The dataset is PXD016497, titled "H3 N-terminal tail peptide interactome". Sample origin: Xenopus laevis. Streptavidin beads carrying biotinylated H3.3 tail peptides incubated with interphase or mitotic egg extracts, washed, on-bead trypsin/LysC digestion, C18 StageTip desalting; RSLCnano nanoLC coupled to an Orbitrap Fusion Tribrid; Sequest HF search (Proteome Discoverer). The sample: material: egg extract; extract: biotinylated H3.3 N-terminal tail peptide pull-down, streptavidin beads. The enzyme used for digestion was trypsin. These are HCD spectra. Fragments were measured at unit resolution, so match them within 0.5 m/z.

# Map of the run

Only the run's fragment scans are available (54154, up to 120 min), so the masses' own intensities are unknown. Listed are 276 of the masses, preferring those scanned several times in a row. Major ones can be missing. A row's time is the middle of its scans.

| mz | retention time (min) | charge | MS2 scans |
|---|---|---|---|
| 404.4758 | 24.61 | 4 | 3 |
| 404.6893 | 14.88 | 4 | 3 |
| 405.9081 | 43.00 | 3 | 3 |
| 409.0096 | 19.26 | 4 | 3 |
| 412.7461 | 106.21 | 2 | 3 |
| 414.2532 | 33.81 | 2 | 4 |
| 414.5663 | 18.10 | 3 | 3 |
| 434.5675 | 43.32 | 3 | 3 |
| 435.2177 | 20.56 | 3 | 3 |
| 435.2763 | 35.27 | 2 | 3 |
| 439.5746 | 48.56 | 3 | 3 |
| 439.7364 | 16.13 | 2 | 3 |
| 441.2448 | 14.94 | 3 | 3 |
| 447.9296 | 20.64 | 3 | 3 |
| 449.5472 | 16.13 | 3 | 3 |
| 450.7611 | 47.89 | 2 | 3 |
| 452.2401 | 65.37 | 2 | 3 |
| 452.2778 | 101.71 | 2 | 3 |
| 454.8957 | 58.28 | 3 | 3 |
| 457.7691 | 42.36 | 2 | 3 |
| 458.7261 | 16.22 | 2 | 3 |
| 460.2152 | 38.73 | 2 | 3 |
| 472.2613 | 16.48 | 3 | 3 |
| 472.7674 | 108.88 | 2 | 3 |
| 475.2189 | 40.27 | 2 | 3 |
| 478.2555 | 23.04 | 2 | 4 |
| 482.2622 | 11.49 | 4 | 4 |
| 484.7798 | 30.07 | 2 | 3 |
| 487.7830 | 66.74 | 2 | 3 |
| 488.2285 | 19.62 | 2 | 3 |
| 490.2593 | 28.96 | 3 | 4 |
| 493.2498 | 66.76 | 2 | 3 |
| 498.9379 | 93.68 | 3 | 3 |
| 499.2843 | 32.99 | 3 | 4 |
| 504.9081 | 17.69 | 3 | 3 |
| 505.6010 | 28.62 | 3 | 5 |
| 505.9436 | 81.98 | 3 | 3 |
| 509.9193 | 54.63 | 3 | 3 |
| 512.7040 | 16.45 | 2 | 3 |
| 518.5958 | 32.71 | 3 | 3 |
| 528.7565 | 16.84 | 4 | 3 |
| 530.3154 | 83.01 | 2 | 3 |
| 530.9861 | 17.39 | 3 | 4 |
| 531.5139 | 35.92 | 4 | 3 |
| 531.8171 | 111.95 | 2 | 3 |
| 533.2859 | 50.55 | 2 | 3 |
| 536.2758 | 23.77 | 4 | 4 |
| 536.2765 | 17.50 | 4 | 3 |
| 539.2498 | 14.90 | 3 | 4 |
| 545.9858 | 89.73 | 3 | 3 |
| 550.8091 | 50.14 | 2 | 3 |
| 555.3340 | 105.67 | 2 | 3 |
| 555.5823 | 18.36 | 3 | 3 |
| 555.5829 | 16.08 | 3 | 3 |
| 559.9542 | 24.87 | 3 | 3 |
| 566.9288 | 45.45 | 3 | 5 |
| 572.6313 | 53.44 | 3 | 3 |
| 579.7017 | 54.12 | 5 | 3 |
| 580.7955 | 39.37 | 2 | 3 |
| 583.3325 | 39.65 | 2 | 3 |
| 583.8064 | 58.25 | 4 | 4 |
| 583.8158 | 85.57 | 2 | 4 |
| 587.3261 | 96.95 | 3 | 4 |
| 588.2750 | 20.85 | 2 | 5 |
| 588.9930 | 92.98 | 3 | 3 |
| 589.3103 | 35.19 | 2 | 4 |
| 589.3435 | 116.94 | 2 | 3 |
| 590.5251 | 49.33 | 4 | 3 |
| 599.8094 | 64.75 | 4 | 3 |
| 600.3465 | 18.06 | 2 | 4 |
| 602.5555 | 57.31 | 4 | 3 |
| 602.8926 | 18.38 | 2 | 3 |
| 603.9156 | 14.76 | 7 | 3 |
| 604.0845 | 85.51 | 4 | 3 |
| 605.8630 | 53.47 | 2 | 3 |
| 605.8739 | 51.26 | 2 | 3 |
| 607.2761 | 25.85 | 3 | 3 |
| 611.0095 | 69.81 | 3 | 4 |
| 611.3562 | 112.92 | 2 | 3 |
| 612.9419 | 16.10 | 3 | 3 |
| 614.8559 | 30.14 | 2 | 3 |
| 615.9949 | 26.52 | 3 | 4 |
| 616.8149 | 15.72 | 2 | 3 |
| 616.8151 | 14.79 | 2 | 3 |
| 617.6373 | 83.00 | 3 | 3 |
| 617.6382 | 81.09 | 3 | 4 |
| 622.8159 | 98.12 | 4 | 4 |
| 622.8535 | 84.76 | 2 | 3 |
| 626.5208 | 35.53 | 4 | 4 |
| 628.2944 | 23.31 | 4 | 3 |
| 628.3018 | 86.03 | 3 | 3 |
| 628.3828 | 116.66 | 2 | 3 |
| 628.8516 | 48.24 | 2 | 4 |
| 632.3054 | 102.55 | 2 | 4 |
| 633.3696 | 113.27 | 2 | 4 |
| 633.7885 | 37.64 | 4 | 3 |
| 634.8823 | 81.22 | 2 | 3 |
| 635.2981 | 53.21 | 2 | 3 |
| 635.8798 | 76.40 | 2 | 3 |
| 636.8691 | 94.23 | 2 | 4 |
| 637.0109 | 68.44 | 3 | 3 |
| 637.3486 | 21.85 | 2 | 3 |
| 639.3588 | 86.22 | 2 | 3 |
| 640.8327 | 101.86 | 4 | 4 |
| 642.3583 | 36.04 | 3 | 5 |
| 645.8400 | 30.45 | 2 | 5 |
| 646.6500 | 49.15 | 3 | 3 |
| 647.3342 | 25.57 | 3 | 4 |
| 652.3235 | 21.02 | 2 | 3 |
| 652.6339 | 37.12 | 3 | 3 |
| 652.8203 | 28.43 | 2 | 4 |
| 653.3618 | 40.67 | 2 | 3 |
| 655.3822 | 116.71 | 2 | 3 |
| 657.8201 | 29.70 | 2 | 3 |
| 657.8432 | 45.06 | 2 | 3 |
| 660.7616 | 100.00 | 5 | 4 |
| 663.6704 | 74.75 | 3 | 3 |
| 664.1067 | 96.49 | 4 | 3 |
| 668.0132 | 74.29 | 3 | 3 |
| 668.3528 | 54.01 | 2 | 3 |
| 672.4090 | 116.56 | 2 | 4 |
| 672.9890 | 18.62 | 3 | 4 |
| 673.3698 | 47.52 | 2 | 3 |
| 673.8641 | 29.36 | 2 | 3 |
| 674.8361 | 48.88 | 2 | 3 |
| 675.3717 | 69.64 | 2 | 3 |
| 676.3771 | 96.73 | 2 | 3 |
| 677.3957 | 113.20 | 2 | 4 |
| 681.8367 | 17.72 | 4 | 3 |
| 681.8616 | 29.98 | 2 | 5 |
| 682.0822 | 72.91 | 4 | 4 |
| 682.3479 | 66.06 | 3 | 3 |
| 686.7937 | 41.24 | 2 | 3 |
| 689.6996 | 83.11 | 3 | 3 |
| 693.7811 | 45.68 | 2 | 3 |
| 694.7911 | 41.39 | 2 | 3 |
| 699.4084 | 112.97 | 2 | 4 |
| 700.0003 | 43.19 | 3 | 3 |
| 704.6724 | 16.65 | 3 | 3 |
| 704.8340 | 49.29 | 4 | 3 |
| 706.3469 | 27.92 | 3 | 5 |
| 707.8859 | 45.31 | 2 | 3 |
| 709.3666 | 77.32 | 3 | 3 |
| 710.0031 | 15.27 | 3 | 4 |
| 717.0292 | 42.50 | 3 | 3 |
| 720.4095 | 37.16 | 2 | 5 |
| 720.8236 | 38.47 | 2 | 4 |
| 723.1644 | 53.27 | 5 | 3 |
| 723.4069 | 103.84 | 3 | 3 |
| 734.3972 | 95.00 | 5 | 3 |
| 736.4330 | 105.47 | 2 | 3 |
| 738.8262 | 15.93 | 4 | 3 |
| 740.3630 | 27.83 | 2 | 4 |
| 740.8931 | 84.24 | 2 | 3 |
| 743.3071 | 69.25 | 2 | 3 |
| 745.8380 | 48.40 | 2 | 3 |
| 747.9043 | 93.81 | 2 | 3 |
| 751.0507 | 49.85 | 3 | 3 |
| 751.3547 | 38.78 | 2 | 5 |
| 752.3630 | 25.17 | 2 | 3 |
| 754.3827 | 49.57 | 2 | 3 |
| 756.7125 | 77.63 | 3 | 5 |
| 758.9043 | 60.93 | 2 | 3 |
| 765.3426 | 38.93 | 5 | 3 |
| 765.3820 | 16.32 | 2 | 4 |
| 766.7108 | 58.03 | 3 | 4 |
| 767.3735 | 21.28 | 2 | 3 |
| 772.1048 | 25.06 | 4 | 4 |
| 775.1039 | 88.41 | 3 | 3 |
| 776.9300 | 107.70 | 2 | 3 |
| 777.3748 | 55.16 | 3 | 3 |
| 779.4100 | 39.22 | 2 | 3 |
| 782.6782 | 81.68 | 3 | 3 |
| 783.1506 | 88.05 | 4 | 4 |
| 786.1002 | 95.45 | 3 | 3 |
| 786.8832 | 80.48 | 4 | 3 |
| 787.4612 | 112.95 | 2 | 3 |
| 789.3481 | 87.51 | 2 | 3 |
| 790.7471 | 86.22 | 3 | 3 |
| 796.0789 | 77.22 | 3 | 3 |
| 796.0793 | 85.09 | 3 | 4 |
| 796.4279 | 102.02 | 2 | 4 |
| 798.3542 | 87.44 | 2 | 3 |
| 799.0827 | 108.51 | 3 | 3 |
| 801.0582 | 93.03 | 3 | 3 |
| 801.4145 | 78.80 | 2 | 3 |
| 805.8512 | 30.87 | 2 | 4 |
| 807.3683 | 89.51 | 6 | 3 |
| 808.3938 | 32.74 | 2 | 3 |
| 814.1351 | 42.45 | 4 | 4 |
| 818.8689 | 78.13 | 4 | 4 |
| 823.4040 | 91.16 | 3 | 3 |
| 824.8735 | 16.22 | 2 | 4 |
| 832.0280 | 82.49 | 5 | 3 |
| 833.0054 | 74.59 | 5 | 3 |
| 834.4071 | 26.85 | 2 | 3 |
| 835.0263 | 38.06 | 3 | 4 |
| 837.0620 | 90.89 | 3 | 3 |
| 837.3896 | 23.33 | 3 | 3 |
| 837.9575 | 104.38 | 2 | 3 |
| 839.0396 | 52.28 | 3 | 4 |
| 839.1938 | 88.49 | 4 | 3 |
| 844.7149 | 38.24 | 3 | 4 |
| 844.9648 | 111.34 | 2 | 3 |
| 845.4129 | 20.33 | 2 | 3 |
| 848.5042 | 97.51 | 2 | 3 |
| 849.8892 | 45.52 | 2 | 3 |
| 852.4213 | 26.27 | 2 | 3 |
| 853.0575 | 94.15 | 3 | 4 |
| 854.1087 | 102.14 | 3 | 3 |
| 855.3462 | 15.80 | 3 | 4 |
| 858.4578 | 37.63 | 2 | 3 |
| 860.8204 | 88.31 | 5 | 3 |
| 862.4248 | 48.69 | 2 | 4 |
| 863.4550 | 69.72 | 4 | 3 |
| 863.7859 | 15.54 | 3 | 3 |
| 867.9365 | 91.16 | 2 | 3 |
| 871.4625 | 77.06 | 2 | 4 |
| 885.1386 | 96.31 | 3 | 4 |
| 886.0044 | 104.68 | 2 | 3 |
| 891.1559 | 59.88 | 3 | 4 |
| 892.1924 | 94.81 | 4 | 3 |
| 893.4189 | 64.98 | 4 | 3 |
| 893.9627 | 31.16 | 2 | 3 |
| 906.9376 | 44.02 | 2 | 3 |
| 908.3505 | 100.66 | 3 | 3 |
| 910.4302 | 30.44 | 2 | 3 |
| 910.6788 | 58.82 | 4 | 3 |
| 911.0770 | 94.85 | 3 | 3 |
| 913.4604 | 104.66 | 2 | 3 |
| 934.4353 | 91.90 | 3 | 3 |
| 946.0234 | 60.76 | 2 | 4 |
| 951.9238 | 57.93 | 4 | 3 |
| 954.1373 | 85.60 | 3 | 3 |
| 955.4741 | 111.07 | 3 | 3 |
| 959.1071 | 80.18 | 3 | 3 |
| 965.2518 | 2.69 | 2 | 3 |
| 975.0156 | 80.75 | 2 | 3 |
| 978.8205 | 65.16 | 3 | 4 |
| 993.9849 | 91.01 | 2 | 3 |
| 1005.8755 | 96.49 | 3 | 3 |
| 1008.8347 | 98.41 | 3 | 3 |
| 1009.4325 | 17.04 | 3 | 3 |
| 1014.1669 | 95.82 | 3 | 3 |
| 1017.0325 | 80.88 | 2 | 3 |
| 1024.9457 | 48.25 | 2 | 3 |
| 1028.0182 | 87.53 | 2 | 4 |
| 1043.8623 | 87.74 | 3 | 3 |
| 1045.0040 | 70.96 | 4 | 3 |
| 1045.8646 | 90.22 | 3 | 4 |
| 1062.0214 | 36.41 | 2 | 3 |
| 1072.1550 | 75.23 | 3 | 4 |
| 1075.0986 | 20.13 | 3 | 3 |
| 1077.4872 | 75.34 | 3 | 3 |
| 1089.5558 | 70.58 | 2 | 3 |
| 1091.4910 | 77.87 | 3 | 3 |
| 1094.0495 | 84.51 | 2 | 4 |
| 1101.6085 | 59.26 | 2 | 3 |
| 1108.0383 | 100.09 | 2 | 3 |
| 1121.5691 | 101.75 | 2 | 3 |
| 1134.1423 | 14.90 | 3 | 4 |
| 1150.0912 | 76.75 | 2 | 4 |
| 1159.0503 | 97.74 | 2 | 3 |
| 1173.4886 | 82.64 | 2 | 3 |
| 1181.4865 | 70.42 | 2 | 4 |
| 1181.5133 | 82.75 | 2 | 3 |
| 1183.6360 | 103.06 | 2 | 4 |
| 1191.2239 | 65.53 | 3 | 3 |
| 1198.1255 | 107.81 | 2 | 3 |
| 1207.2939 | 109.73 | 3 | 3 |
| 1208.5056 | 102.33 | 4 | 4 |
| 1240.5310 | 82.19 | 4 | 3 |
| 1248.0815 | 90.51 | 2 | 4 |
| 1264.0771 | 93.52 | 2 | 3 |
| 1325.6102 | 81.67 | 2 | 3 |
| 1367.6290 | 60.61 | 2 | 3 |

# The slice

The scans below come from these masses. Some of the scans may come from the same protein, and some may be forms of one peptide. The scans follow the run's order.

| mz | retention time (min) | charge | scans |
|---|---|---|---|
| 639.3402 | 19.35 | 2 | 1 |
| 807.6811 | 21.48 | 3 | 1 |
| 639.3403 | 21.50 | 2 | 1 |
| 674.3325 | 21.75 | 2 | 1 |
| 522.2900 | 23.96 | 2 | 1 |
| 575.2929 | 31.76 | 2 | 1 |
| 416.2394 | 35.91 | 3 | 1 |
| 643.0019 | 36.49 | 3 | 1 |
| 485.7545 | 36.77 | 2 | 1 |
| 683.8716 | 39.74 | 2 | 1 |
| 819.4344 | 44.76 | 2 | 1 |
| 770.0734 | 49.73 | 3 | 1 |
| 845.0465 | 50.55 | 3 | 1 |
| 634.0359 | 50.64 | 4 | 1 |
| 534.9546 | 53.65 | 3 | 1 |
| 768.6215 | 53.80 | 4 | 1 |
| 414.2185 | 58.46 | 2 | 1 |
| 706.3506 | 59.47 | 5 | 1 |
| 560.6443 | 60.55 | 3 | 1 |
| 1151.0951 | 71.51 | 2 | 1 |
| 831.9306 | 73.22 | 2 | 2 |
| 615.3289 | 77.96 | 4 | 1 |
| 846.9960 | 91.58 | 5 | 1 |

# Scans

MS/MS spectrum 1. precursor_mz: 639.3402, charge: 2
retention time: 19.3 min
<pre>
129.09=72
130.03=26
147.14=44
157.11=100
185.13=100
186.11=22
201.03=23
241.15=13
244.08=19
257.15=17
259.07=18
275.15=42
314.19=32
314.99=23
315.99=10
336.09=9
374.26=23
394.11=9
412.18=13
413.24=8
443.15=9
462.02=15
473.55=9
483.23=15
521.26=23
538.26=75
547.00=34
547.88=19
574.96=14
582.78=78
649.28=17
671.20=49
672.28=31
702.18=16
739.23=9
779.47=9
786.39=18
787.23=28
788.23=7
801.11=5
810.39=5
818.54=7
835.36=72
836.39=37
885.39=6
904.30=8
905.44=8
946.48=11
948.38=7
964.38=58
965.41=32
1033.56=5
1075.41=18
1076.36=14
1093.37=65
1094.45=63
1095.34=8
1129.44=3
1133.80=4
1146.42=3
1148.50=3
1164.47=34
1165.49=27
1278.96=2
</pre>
Interpretation: LAEEGEQFVKK (confidence 0.99)
Protein: Sterol carrier protein 2-like (LOC108715604, A0A8J1KJD2)
Marked peaks:
y1-18	129.09
y1	147.14
a2	157.11
b2	185.13
y2-18	257.15
y2	275.15
b3	314.19
y3	374.26
b4	443.15
y4	521.26
y10^2+	582.78
y5	649.28
b7-18	739.23
y7-17	818.54
y7	835.36
y7 isotope	836.39
b8	904.30
y8-18	946.48
y8	964.38
y8 isotope	965.41
y9-18	1075.41
y9-18 isotope	1076.36
y9	1093.37
y10-18	1146.42
y10	1164.47
y10 isotope	1165.49

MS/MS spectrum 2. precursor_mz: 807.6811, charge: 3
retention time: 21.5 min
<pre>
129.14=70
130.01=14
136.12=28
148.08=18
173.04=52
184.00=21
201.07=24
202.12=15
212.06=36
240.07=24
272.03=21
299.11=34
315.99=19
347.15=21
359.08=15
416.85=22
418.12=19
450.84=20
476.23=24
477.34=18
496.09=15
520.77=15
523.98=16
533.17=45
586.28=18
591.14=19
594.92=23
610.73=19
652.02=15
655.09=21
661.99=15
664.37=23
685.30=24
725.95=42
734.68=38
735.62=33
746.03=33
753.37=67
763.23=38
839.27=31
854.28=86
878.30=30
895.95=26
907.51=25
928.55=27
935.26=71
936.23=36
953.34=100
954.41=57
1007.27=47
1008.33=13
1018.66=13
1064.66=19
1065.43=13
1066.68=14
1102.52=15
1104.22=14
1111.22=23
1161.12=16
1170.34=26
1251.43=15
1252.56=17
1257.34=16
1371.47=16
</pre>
Interpretation: AEASAEHGTVPNSYEDTEGEKAE (confidence 0.99)
Protein: Rab proteins geranylgeranyltransferase component A (chm.S, A0A974C4W8)
Marked peaks:
immonium Y	136.12
y1	148.08
a2	173.04
b2	201.07
b3	272.03
y3	347.15
b4	359.08
y4	476.23
y5	533.17
y13^2+	734.68
b8	753.37
y7	763.23
b9	854.28
y8	878.30
b10	953.34
b10 isotope	954.41
y9	1007.27
y9 isotope	1008.33
y21^2+	1111.22
y10	1170.34
b13	1251.43
y11	1257.34
y12	1371.47

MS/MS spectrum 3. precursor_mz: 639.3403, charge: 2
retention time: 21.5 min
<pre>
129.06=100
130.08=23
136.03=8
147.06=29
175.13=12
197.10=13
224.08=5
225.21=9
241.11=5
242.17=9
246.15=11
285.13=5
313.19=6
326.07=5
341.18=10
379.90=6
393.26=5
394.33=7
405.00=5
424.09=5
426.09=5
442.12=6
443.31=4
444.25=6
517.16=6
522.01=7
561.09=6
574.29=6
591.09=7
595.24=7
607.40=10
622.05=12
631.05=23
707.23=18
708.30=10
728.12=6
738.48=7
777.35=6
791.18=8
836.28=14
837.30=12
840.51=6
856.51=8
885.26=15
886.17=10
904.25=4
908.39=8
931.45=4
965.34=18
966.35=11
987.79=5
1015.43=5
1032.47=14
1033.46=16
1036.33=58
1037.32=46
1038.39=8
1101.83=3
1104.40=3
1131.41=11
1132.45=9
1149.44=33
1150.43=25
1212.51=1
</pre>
Interpretation: KLAEEGEQFVK (confidence 0.99)
Protein: Sterol carrier protein 2-like (LOC108715604, A0A8J1KJD2)
Marked peaks:
y1-18	129.06
y1	147.06
b2-18	224.08
b2	242.17
y2	246.15
a3	285.13
b3	313.19
y3	393.26
b4-18	424.09
b4	442.12
prec-17^2+	631.05
y6	707.23
y6 isotope	708.30
y7	836.28
b8	885.26
b8 isotope	886.17
y8	965.34
y8 isotope	966.35
b9-17	1015.43
b9	1032.47
y9	1036.33
y9 isotope	1037.32
b10	1131.41
y10	1149.44
y10 isotope	1150.43

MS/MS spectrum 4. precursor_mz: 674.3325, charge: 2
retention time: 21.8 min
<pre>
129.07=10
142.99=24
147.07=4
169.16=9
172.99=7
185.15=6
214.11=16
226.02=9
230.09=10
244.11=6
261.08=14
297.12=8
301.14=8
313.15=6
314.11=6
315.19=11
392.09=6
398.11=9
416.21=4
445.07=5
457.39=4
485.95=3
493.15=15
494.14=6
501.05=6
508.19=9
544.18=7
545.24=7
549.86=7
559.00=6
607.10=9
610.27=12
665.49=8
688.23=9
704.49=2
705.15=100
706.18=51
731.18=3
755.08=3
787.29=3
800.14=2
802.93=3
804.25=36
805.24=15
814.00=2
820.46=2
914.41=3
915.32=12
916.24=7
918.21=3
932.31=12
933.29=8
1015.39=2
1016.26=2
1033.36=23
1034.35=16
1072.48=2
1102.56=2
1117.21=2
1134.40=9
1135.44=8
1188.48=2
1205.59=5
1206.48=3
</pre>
Interpretation: AAATTQVPDTMNK (confidence 0.99)
Protein: a variant or close relative of Zona pellucida sperm-binding protein 3 (xlZPC, Q6INF5)
Marked peaks:
y1-18	129.07
b2	142.99
y1	147.07
b3	214.11
y2-17	244.11
y2	261.08
b4-18	297.12
b4	315.19
y3	392.09
b5-18	398.11
b5	416.21
y4	493.15
y4 isotope	494.14
y9-18^2+	508.19
b6	544.18
y6-17	688.23
y6	705.15
y6 isotope	706.18
y7-17	787.29
y7	804.25
y7 isotope	805.24
y8-18	914.41
y8-17	915.32
y8-17 isotope	916.24
y8	932.31
y8 isotope	933.29
y9-18	1015.39
y9	1033.36
y9 isotope	1034.35
y10	1134.40
y10 isotope	1135.44
y11-17	1188.48
y11	1205.59
y11 isotope	1206.48

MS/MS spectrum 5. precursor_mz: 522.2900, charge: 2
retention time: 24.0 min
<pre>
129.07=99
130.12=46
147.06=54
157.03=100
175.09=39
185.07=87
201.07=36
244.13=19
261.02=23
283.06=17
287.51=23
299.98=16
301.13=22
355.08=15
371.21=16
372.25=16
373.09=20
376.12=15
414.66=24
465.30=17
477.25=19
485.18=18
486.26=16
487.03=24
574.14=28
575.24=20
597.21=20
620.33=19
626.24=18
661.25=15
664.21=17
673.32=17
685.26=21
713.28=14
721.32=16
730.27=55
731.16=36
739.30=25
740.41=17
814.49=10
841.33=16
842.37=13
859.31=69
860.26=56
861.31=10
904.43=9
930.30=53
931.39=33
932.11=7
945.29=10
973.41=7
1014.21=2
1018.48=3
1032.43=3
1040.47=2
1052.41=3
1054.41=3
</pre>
Interpretation: LAEGGEQLVK (confidence 0.99)
Protein: a variant or close relative of Sterol carrier protein 2-like (LOC108715604, A0A8J1KJD2)
Marked peaks:
y1-18	129.07
y1	147.06
a2	157.03
b2	185.07
b4	371.21
y4	487.03
y6	673.32
b7	685.26
y7-17	713.28
y7	730.27
y8-18	841.33
y8	859.31
y9	930.30
y9 isotope	931.39

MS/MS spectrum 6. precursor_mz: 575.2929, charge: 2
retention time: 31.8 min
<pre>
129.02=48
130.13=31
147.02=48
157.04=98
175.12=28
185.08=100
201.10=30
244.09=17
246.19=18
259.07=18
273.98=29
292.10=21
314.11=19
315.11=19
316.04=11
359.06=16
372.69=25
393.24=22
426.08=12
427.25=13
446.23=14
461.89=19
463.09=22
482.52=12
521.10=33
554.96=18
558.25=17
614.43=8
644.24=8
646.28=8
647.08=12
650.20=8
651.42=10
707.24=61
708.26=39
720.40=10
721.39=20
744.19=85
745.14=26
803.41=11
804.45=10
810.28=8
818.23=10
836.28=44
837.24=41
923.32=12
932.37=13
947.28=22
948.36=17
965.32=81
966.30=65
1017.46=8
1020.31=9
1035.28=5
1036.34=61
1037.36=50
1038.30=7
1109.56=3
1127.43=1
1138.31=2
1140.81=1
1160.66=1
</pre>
Compared with scan 1, the neutral mass is about 128.09 Da lighter. Recurring here: scan 1's b2, b3 and y1. Shifted by that mass: scan 1's y3 to 246.19 (y2 here), y4 to 393.24 (y3 here), y5 to 521.10 (y4 here), y7 to 707.24 (y6 here), y8 to 836.28 (y7 here).
Interpretation: LAEEGEQFVK (confidence 0.99)
Protein: Sterol carrier protein 2-like (LOC108715604, A0A8J1KJD2)
Marked peaks:
y1-18	129.02
y1	147.02
a2	157.04
b2	185.08
y2	246.19
b3	314.11
y3	393.24
b4-17	426.08
y4	521.10
y5	650.20
y6	707.24
y7	836.28
y8-18	947.28
y8	965.32
y9	1036.34
y9 isotope	1037.36

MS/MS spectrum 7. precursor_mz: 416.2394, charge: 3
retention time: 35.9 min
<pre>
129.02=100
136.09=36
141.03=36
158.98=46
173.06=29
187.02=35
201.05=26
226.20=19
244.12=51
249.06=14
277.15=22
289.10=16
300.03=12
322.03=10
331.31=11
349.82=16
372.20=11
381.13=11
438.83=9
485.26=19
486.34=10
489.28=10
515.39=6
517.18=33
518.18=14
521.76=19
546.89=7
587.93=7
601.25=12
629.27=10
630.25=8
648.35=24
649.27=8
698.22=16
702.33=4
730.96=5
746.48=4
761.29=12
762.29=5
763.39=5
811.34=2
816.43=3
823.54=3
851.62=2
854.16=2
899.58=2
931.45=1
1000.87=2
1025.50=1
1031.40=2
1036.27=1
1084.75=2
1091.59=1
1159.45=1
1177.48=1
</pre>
Interpretation: GEEAVLYLKPK (confidence 0.99)
Protein: peptidylprolyl isomerase (XELAEV_18019949mg, A0A974D6Q9)
Marked peaks:
y1-18	129.02
immonium Y	136.09
a2	158.98
b2	187.02
y2-18	226.20
y2	244.12
b6^2+	300.03
y3	372.20
y6^2+	381.13
y4	485.26
y9-18^2+	521.76
y5	648.35
y5 isotope	649.27
y8	931.45

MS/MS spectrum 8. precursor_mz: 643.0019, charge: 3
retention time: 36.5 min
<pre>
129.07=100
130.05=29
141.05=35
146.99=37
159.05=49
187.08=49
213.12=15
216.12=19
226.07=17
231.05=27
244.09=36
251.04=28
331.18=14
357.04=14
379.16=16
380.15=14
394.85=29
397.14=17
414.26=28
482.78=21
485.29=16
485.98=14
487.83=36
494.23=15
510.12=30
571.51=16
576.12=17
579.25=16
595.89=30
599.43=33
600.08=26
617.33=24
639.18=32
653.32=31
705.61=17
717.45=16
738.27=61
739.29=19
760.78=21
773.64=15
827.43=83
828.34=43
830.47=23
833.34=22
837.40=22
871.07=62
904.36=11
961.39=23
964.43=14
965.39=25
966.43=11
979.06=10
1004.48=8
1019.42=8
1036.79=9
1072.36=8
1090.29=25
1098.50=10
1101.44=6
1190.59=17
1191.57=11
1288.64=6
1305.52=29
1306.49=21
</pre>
Interpretation: GEGYSKPNEGAVVELHLK (confidence 0.99)
Protein: peptidylprolyl isomerase (XELAEV_18019949mg, A0A974D6Q9)
Marked peaks:
y1	146.99
a2	159.05
b2	187.08
b3	244.09
y3	397.14
y4 or b10^2+	510.12
y5	639.18
y12^2+	653.32
y13^2+	717.45
y6	738.27
y6 isotope	739.29
y14^2+	760.78
b8 or y15-18^2+	833.34
y7	837.40
y16^2+	871.07
y9	965.39
y9 isotope	966.43
b10	1019.42
b11-18	1072.36
b11	1090.29
y12	1305.52
y12 isotope	1306.49

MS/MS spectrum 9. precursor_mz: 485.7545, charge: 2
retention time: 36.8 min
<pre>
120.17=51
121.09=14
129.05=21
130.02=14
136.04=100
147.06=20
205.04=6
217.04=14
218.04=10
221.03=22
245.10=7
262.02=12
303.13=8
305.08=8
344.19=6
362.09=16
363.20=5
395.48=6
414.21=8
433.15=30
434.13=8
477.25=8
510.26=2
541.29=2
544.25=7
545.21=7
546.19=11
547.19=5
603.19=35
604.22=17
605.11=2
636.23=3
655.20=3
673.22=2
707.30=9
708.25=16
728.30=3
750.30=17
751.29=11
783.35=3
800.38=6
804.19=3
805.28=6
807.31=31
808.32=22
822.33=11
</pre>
Interpretation: YGFGIAGSAK (confidence 0.99)
Protein: peptidylprolyl isomerase (XELAEV_18019949mg, A0A974D6Q9)
Marked peaks:
immonium F	120.17
y1-18	129.05
y1	147.06
y5^2+	217.04
y2	218.04
b2	221.03
y3	305.08
y4-18	344.19
y4	362.09
y4 isotope	363.20
y5	433.15
y5 isotope	434.13
a5	510.26
y6	546.19
y6 isotope	547.19
y7	603.19
y7 isotope	604.22
y8	750.30
y9	807.31

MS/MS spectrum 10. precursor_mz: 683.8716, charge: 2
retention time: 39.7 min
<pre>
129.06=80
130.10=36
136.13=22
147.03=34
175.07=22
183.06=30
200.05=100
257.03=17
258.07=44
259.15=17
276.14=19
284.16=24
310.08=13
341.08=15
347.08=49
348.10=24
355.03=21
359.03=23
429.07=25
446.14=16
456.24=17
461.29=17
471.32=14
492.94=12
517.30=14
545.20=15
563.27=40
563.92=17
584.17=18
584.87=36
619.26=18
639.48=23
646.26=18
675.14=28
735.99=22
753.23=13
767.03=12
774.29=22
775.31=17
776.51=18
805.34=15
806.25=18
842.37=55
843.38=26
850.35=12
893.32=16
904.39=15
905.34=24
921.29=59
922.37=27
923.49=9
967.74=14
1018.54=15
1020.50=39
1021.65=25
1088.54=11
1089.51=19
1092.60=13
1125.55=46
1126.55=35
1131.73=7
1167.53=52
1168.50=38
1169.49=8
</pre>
Interpretation: AQFVFKEIEQK (confidence 0.99)
Protein: a variant or close relative of Sterol carrier protein 2-like (LOC108715604, A0A8J1KJD2)
Marked peaks:
y1-18	129.06
y1	147.03
b2-17	183.06
b2	200.05
y2-18	257.03
y2-17	258.07
b3	347.08
b4-17	429.07
b4	446.14
y7^2+	461.29
y4	517.30
y9^2+	584.17
y5	646.26
y6	774.29
b7	850.35
y7-17	904.39
y7	921.29
y7 isotope	922.37
y8	1020.50
y8 isotope	1021.65
b9	1092.60
y9	1167.53
y9 isotope	1168.50

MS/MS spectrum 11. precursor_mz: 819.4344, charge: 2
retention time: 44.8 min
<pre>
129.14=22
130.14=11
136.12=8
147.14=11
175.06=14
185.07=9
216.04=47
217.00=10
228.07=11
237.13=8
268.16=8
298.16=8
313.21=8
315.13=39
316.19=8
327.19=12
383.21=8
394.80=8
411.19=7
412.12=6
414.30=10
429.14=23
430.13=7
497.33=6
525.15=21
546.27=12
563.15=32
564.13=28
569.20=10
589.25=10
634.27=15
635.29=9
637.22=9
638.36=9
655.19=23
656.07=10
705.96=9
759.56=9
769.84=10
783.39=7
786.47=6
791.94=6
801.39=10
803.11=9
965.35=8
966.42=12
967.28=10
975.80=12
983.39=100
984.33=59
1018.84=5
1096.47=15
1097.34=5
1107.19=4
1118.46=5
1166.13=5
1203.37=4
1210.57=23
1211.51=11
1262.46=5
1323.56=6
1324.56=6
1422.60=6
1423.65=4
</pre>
Interpretation: SQVLNIPTNAGNPNAK (confidence 0.99)
Protein: C3H1-type domain-containing protein (XELAEV_18045148mg, A0A974C054)
Marked peaks:
y1	147.14
b2	216.04
b3-17	298.16
b3	315.13
y4	429.14
y4 isotope	430.13
b5-17	525.15
b6-18	637.22
b6	655.19
b6 isotope	656.07
y10-18	965.35
y10-17	966.42
y10-17 isotope	967.28
y10	983.39
y10 isotope	984.33
y11	1096.47
y11 isotope	1097.34
y12	1210.57
y12 isotope	1211.51
y13	1323.56
y14	1422.60
y14 isotope	1423.65

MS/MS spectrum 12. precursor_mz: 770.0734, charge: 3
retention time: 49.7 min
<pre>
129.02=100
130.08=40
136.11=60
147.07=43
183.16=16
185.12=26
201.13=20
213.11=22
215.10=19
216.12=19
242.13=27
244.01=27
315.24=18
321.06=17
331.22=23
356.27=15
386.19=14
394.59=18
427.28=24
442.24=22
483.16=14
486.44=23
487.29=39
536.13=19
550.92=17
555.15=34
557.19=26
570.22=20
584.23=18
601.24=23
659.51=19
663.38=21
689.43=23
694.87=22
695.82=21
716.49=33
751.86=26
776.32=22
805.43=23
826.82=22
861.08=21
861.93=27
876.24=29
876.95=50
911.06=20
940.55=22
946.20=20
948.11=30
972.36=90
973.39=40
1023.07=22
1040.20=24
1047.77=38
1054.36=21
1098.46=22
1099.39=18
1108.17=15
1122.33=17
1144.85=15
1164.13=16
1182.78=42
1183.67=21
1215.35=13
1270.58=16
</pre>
Interpretation: no confident match

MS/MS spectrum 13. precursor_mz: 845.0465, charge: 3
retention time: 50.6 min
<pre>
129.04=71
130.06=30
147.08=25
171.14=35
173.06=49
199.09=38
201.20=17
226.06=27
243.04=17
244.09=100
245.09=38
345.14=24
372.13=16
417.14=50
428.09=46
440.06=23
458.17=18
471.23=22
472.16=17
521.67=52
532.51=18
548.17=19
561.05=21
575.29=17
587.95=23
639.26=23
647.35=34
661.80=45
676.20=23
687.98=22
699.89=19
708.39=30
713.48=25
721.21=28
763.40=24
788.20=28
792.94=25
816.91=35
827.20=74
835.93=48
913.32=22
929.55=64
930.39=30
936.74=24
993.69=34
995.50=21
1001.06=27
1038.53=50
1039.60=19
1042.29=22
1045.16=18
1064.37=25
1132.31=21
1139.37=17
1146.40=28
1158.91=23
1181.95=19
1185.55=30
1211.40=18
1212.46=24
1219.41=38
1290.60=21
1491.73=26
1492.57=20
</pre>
Interpretation: TADEMKPEGPEHFTMDGSDITPK (confidence 0.99)
Protein: peptidylprolyl isomerase (XELAEV_18019949mg, A0A974D6Q9)
Marked peaks:
y1-18	129.04
y1	147.08
b2	173.06
y2-18	226.06
y2	244.09
y3	345.14
b4	417.14
y4	458.17
b5	548.17
y16^3+	587.95
b12^2+	661.80
b6	676.20
y17^2+	929.55
y18^2+	993.69
b19^2+	1038.53
y10	1064.37
b11	1185.55
y11	1211.40

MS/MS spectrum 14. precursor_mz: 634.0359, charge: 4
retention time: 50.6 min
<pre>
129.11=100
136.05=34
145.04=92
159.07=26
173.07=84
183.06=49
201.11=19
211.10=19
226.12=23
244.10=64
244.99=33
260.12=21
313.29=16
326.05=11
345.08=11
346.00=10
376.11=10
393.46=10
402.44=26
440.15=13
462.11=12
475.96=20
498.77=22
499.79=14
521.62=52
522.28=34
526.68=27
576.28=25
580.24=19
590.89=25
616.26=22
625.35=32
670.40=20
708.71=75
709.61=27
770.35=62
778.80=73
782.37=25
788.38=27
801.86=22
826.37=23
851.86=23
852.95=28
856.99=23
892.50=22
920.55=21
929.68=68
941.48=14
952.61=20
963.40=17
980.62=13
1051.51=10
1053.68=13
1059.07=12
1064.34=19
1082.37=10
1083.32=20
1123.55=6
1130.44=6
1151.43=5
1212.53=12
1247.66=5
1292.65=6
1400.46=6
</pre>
Same neutral mass as scan 13, at another charge and at about the same time. Recurring here: that scan's b2, y2, y3, y10 and y17^2+.
Interpretation: TADEMKPEGPEHFTMDGSDITPK (confidence 0.99)
Protein: peptidylprolyl isomerase (XELAEV_18019949mg, A0A974D6Q9)
Marked peaks:
y1-18	129.11
a2	145.04
b2	173.07
y2-18	226.12
y2	244.10
a3	260.12
y3	345.08
b17^3+	625.35
b15^2+	851.86
y17-18^2+	920.55
y17^2+	929.68
b9-18	941.48
y9	963.40
y19^2+	1059.07
y10	1064.34
y20^2+	1123.55

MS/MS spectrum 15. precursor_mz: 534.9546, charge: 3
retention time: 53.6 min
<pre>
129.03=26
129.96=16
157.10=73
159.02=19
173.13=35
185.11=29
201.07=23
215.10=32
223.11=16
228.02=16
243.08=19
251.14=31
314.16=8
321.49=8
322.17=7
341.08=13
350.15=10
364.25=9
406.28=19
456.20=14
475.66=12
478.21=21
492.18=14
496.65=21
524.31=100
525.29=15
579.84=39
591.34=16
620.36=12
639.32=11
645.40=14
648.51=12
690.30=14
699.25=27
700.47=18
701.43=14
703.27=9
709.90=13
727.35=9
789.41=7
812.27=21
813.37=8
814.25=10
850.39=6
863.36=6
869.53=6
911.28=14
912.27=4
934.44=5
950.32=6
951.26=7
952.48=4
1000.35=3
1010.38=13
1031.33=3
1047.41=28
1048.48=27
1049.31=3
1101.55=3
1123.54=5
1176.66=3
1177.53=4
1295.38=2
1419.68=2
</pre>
Interpretation: ALELEPSNEKGLFR (confidence 0.99)
Protein: peptidylprolyl isomerase (XELAEV_18019949mg, A0A974D6Q9)
Marked peaks:
a2 or y1-18	157.10
b2	185.11
b3	314.16
y2	322.17
y9^3+	350.15
y8^2+	475.66
y4 or b9^2+	492.18
y9^2+	524.31
y10-18^2+	579.84
y5	620.36
y11^2+	645.40
y12^2+	709.90
y7	863.36
y8	950.32
y9	1047.41
y10	1176.66

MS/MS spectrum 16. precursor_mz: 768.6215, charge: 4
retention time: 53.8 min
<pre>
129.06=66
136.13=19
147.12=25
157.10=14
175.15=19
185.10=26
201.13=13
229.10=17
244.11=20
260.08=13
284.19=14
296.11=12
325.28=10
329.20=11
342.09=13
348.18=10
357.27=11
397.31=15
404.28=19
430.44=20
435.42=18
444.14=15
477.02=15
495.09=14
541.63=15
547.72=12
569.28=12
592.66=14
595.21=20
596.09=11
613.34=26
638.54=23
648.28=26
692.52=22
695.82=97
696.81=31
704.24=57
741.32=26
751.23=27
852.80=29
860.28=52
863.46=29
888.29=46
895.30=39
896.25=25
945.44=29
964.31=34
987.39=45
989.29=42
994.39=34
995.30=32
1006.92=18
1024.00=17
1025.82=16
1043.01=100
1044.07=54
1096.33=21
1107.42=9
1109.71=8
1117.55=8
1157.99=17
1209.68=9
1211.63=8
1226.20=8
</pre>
Interpretation: LAEKESTEVPPTPSDIEMKEPDEN(deam)GSLK (confidence 0.95)
Protein: peptidylprolyl isomerase (XELAEV_18019949mg, A0A974D6Q9)
Marked peaks:
y1-18	129.06
y1	147.12
a2	157.10
b2	185.10
y2	260.08
b3-18	296.11
y3-18	329.20
y4	404.28
y9^2+	495.09
y6	648.28
y19^3+	695.82
b7-18	741.32
y8	860.28
b8	888.29
y16^2+	895.30
b9	987.39
y9	989.29
y18^2+	994.39
y19^2+	1043.01
y10	1117.55

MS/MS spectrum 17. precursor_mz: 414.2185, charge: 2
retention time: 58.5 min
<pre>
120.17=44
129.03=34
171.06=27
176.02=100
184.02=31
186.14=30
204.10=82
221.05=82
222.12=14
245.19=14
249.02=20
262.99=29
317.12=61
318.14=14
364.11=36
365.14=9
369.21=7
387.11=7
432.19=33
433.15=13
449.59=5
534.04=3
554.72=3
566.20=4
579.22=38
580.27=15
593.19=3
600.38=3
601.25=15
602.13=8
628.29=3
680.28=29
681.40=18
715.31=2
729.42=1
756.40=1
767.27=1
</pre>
Interpretation: FTFDLGK (confidence 0.99)
Protein: peptidylprolyl isomerase (XELAEV_18019949mg, A0A974D6Q9)
Marked peaks:
y1-18	129.03
y2-18	186.14
y2	204.10
a2	221.05
b2	249.02
y3	317.12
y4	432.19
y4 isotope	433.15
y5	579.22
y5 isotope	580.27
y6	680.28

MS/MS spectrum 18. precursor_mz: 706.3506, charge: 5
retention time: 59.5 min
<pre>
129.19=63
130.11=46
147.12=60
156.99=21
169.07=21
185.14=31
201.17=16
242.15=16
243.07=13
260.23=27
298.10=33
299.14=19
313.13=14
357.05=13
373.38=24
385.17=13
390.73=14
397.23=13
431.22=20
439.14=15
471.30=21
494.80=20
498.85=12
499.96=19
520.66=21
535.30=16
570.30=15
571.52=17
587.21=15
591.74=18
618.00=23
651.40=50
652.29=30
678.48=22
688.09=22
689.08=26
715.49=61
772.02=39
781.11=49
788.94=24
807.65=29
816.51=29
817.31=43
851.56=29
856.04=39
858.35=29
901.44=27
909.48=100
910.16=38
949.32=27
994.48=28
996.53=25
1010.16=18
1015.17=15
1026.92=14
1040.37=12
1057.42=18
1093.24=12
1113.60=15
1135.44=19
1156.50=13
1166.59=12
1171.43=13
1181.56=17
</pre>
Interpretation: LANVHQATSEN(deam)HEQAADPAIQALESRQEDILK (confidence 0.75) or LANVHQ(deam)ATSENHEQAADPAIQALESRQEDILK (confidence 0.15) or LANVHQATSENHEQ(deam)AADPAIQALESRQEDILK (confidence 0.05)
Too few site-determining ions to place the modification firmly.
Protein: Aminoacyl tRNA synthase complex-interacting multifunctional protein 2 (aimp2.L, Q7ZYD7)
Marked peaks under the best match:
y1-18	129.19
y1	147.12
b2	185.14
y2-18	242.15
y2	260.23
y3	373.38
y4-17	471.30
y8^2+	494.80
b5	535.30
y11^2+	651.40
y12^2+	715.49
b14^2+	781.11
b15^2+	816.51
y15^2+	856.04
y7	901.44
b17^2+	909.48
y17^2+ or b18-18^2+	949.32
b11	1166.59
y21^2+	1181.56

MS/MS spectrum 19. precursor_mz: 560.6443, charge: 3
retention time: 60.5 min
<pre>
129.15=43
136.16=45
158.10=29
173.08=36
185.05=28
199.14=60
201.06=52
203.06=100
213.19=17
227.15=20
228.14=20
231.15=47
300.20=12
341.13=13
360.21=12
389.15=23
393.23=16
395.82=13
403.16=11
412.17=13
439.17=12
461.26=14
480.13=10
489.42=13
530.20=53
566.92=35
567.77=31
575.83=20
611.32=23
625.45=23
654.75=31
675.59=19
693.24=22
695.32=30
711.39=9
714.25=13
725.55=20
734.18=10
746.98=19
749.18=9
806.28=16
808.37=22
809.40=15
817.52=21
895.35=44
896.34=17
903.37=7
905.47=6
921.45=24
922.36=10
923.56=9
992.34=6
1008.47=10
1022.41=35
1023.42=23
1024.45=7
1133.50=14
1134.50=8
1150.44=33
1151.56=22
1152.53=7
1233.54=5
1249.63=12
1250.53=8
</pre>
Interpretation: MVVTVQTDLYGIGKR (confidence 0.99)
Protein: Zona pellucida sperm-binding protein 3 (xlZPC, Q6INF5)
Marked peaks:
a2	203.06
y3	360.21
a4	403.16
y8^2+	461.26
y5 or b5	530.20
b10-18^2+ or y10-18^2+	566.92
y10^2+ or b10^2+	575.83
y11^2+	625.45
y6	693.24
y13^2+	725.55
y7	806.28
y8-18	903.37
y8	921.45
y8 isotope	922.36
y9	1022.41
y9 isotope	1023.42
b10 or y10	1150.44
y11	1249.63
y11 isotope	1250.53

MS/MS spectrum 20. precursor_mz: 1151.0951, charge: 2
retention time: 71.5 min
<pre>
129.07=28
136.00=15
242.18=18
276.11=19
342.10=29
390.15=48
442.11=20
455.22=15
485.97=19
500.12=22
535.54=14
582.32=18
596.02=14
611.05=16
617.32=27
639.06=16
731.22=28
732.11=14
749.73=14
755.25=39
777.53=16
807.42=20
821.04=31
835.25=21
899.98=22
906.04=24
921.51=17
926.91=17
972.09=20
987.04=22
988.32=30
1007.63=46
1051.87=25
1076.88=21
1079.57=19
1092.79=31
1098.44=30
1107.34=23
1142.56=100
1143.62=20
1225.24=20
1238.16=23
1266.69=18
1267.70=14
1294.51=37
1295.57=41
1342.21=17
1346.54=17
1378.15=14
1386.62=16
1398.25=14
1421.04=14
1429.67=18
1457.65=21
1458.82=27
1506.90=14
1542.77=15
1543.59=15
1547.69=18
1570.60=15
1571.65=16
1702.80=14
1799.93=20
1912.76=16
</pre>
Interpretation: (ac)-SIQEVRPNNTIYINNLNEK (confidence 0.99)
Protein: U1 small nuclear ribonucleoprotein A (snrpa, P45429)
Marked peaks:
y1-18	129.07
immonium Y	136.00
y2	276.11
y3	390.15
b4	500.12
b5-17	582.32
y5	617.32
y6	731.22
y6 isotope	732.11
b6	755.25
b7-17	835.25
b15^2+	899.98
y8	1007.63
b11	1294.51
a12	1429.67
b12	1457.65
a13	1542.77
b13	1570.60
b13 isotope	1571.65
y14	1702.80

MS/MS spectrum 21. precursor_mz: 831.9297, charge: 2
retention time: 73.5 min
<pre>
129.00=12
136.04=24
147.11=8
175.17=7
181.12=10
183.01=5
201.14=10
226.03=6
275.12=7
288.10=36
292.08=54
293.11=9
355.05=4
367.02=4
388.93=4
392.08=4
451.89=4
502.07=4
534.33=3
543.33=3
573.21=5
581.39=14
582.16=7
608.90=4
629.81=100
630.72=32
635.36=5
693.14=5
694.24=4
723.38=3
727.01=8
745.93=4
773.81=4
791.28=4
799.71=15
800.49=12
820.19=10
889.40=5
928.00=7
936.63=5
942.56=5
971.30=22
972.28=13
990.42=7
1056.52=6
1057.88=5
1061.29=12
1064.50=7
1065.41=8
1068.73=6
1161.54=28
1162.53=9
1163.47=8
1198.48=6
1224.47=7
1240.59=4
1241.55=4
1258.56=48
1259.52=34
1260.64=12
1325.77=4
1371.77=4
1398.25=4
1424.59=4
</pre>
Interpretation: YQIPPGAELQYDIR (confidence 0.99)
Protein: peptidylprolyl isomerase (XELAEV_18019949mg, A0A974D6Q9)
Marked peaks:
y1	175.17
b2-17	275.12
y2	288.10
b2	292.08
b4	502.07
y10^2+ or b5-18	581.39
y11^2+	629.81
y8-17	990.42
y9	1064.50
y10	1161.54
y10 isotope	1162.53
y11-18	1240.59
y11-17	1241.55
y11	1258.56
y11 isotope	1259.52
y12	1371.77

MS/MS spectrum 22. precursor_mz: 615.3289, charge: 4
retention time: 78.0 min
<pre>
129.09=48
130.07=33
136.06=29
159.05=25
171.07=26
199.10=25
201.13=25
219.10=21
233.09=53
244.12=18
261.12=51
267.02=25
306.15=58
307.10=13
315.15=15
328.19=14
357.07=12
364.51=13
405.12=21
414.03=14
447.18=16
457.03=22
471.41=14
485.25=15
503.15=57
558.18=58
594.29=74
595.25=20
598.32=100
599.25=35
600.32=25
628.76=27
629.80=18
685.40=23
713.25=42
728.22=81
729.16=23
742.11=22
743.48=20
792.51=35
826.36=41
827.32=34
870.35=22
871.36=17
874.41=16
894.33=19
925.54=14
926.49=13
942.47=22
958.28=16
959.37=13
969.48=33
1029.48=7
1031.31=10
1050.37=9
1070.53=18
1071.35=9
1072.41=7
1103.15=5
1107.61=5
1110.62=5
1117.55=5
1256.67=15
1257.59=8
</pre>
Interpretation: HEYQLGFTLIWKDVPKPQMK (confidence 0.99)
Protein: Aminoacyl tRNA synthase complex-interacting multifunctional protein 2 (aimp2.L, Q7ZYD7)
Marked peaks:
y1-18	129.09
immonium Y	136.06
immonium W	159.05
b2	267.02
b6^2+ or y6^2+	364.51
y4-18	485.25
y4	503.15
b4	558.18
y10^2+	628.76
y11^2+	685.40
b6 or y6	728.22
y12^2+	742.11
y13^2+	792.51
y15^2+	894.33
y8	942.47
b8-18	958.28
b16-18^2+	969.48
y9	1070.53
y9 isotope	1071.35
y10	1256.67
y10 isotope	1257.59

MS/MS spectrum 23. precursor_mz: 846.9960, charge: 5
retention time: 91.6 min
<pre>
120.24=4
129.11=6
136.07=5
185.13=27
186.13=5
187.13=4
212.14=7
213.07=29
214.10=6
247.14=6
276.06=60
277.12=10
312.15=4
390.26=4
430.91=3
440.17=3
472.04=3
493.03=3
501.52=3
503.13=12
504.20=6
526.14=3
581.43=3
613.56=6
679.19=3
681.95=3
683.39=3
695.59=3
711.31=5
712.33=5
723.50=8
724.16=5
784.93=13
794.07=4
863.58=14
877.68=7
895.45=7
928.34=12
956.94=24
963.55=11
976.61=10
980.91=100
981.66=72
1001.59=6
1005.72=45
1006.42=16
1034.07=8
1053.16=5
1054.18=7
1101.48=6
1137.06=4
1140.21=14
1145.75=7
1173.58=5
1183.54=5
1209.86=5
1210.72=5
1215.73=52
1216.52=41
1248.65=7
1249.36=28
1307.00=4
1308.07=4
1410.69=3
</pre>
Interpretation: not identified

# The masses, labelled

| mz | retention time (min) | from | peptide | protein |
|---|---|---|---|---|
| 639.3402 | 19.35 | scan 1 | LAEEGEQFVKK | Sterol carrier protein 2-like (A0A8J1KJD2) |
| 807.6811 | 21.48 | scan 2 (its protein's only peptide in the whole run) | AEASAEHGTVPNSYEDTEGEKAE | chm.S (rests on one peptide) |
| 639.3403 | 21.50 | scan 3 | KLAEEGEQFVK | Sterol carrier protein 2-like (A0A8J1KJD2) |
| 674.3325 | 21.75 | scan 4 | AAATTQVPDTMNK | a variant or close relative of xlZPC |
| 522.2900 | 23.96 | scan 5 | LAEGGEQLVK | a variant or close relative of Sterol carrier protein 2-like (A0A8J1KJD2) |
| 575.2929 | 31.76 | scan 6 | LAEEGEQFVK | Sterol carrier protein 2-like (A0A8J1KJD2) |
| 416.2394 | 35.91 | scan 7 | GEEAVLYLKPK | peptidylprolyl isomerase (A0A974D6Q9) |
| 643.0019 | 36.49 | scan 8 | GEGYSKPNEGAVVELHLK | peptidylprolyl isomerase (A0A974D6Q9) |
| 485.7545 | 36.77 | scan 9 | YGFGIAGSAK | peptidylprolyl isomerase (A0A974D6Q9) |
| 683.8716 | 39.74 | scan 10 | AQFVFKEIEQK | a variant or close relative of Sterol carrier protein 2-like (A0A8J1KJD2) |
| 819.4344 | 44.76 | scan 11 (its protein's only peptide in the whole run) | SQVLNIPTNAGNPNAK | C3H1-type domain-containing protein (A0A974C054) (rests on one peptide) |
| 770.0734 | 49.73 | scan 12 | unlabelled | - |
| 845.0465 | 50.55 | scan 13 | TADEMKPEGPEHFTMDGSDITPK | peptidylprolyl isomerase (A0A974D6Q9) |
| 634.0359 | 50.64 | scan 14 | TADEMKPEGPEHFTMDGSDITPK | peptidylprolyl isomerase (A0A974D6Q9) |
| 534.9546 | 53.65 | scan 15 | ALELEPSNEKGLFR | peptidylprolyl isomerase (A0A974D6Q9) |
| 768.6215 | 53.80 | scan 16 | LAEKESTEVPPTPSDIEMKEPDEN(deam)GSLK | peptidylprolyl isomerase (A0A974D6Q9) |
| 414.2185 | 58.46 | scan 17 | FTFDLGK | peptidylprolyl isomerase (A0A974D6Q9) |
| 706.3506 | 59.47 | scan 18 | LANVHQATSEN(deam)HEQAADPAIQALESRQEDILK (site uncertain) | aimp2.L |
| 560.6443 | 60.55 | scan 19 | MVVTVQTDLYGIGKR | xlZPC |
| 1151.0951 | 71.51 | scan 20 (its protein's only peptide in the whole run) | (ac)-SIQEVRPNNTIYINNLNEK | snrpa (rests on one peptide) |
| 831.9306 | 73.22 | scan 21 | YQIPPGAELQYDIR | peptidylprolyl isomerase (A0A974D6Q9) |
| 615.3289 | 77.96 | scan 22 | HEYQLGFTLIWKDVPKPQMK | aimp2.L |
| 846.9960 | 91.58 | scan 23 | unlabelled | - |

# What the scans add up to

- Scans 1, 3, 5, 6 and 10: 5 peptides of Sterol carrier protein 2-like (LOC108715604, A0A8J1KJD2) or of its close relatives.
- Scans 4 and 19: 2 peptides of Zona pellucida sperm-binding protein 3 (xlZPC, Q6INF5) or of its close relatives.
- Scans 7, 8, 9, 13, 14, 15, 16, 17 and 21: 8 peptides of peptidylprolyl isomerase (XELAEV_18019949mg, A0A974D6Q9). These scans cover residues 2-24, 73-79, 154-171, 210-244, 341-354 and 414-441 of its 447 residues.
- Scans 18 and 22: 2 peptides of Aminoacyl tRNA synthase complex-interacting multifunctional protein 2 (aimp2.L, Q7ZYD7). These scans cover residues 25-56 and 171-190 of its 311 residues.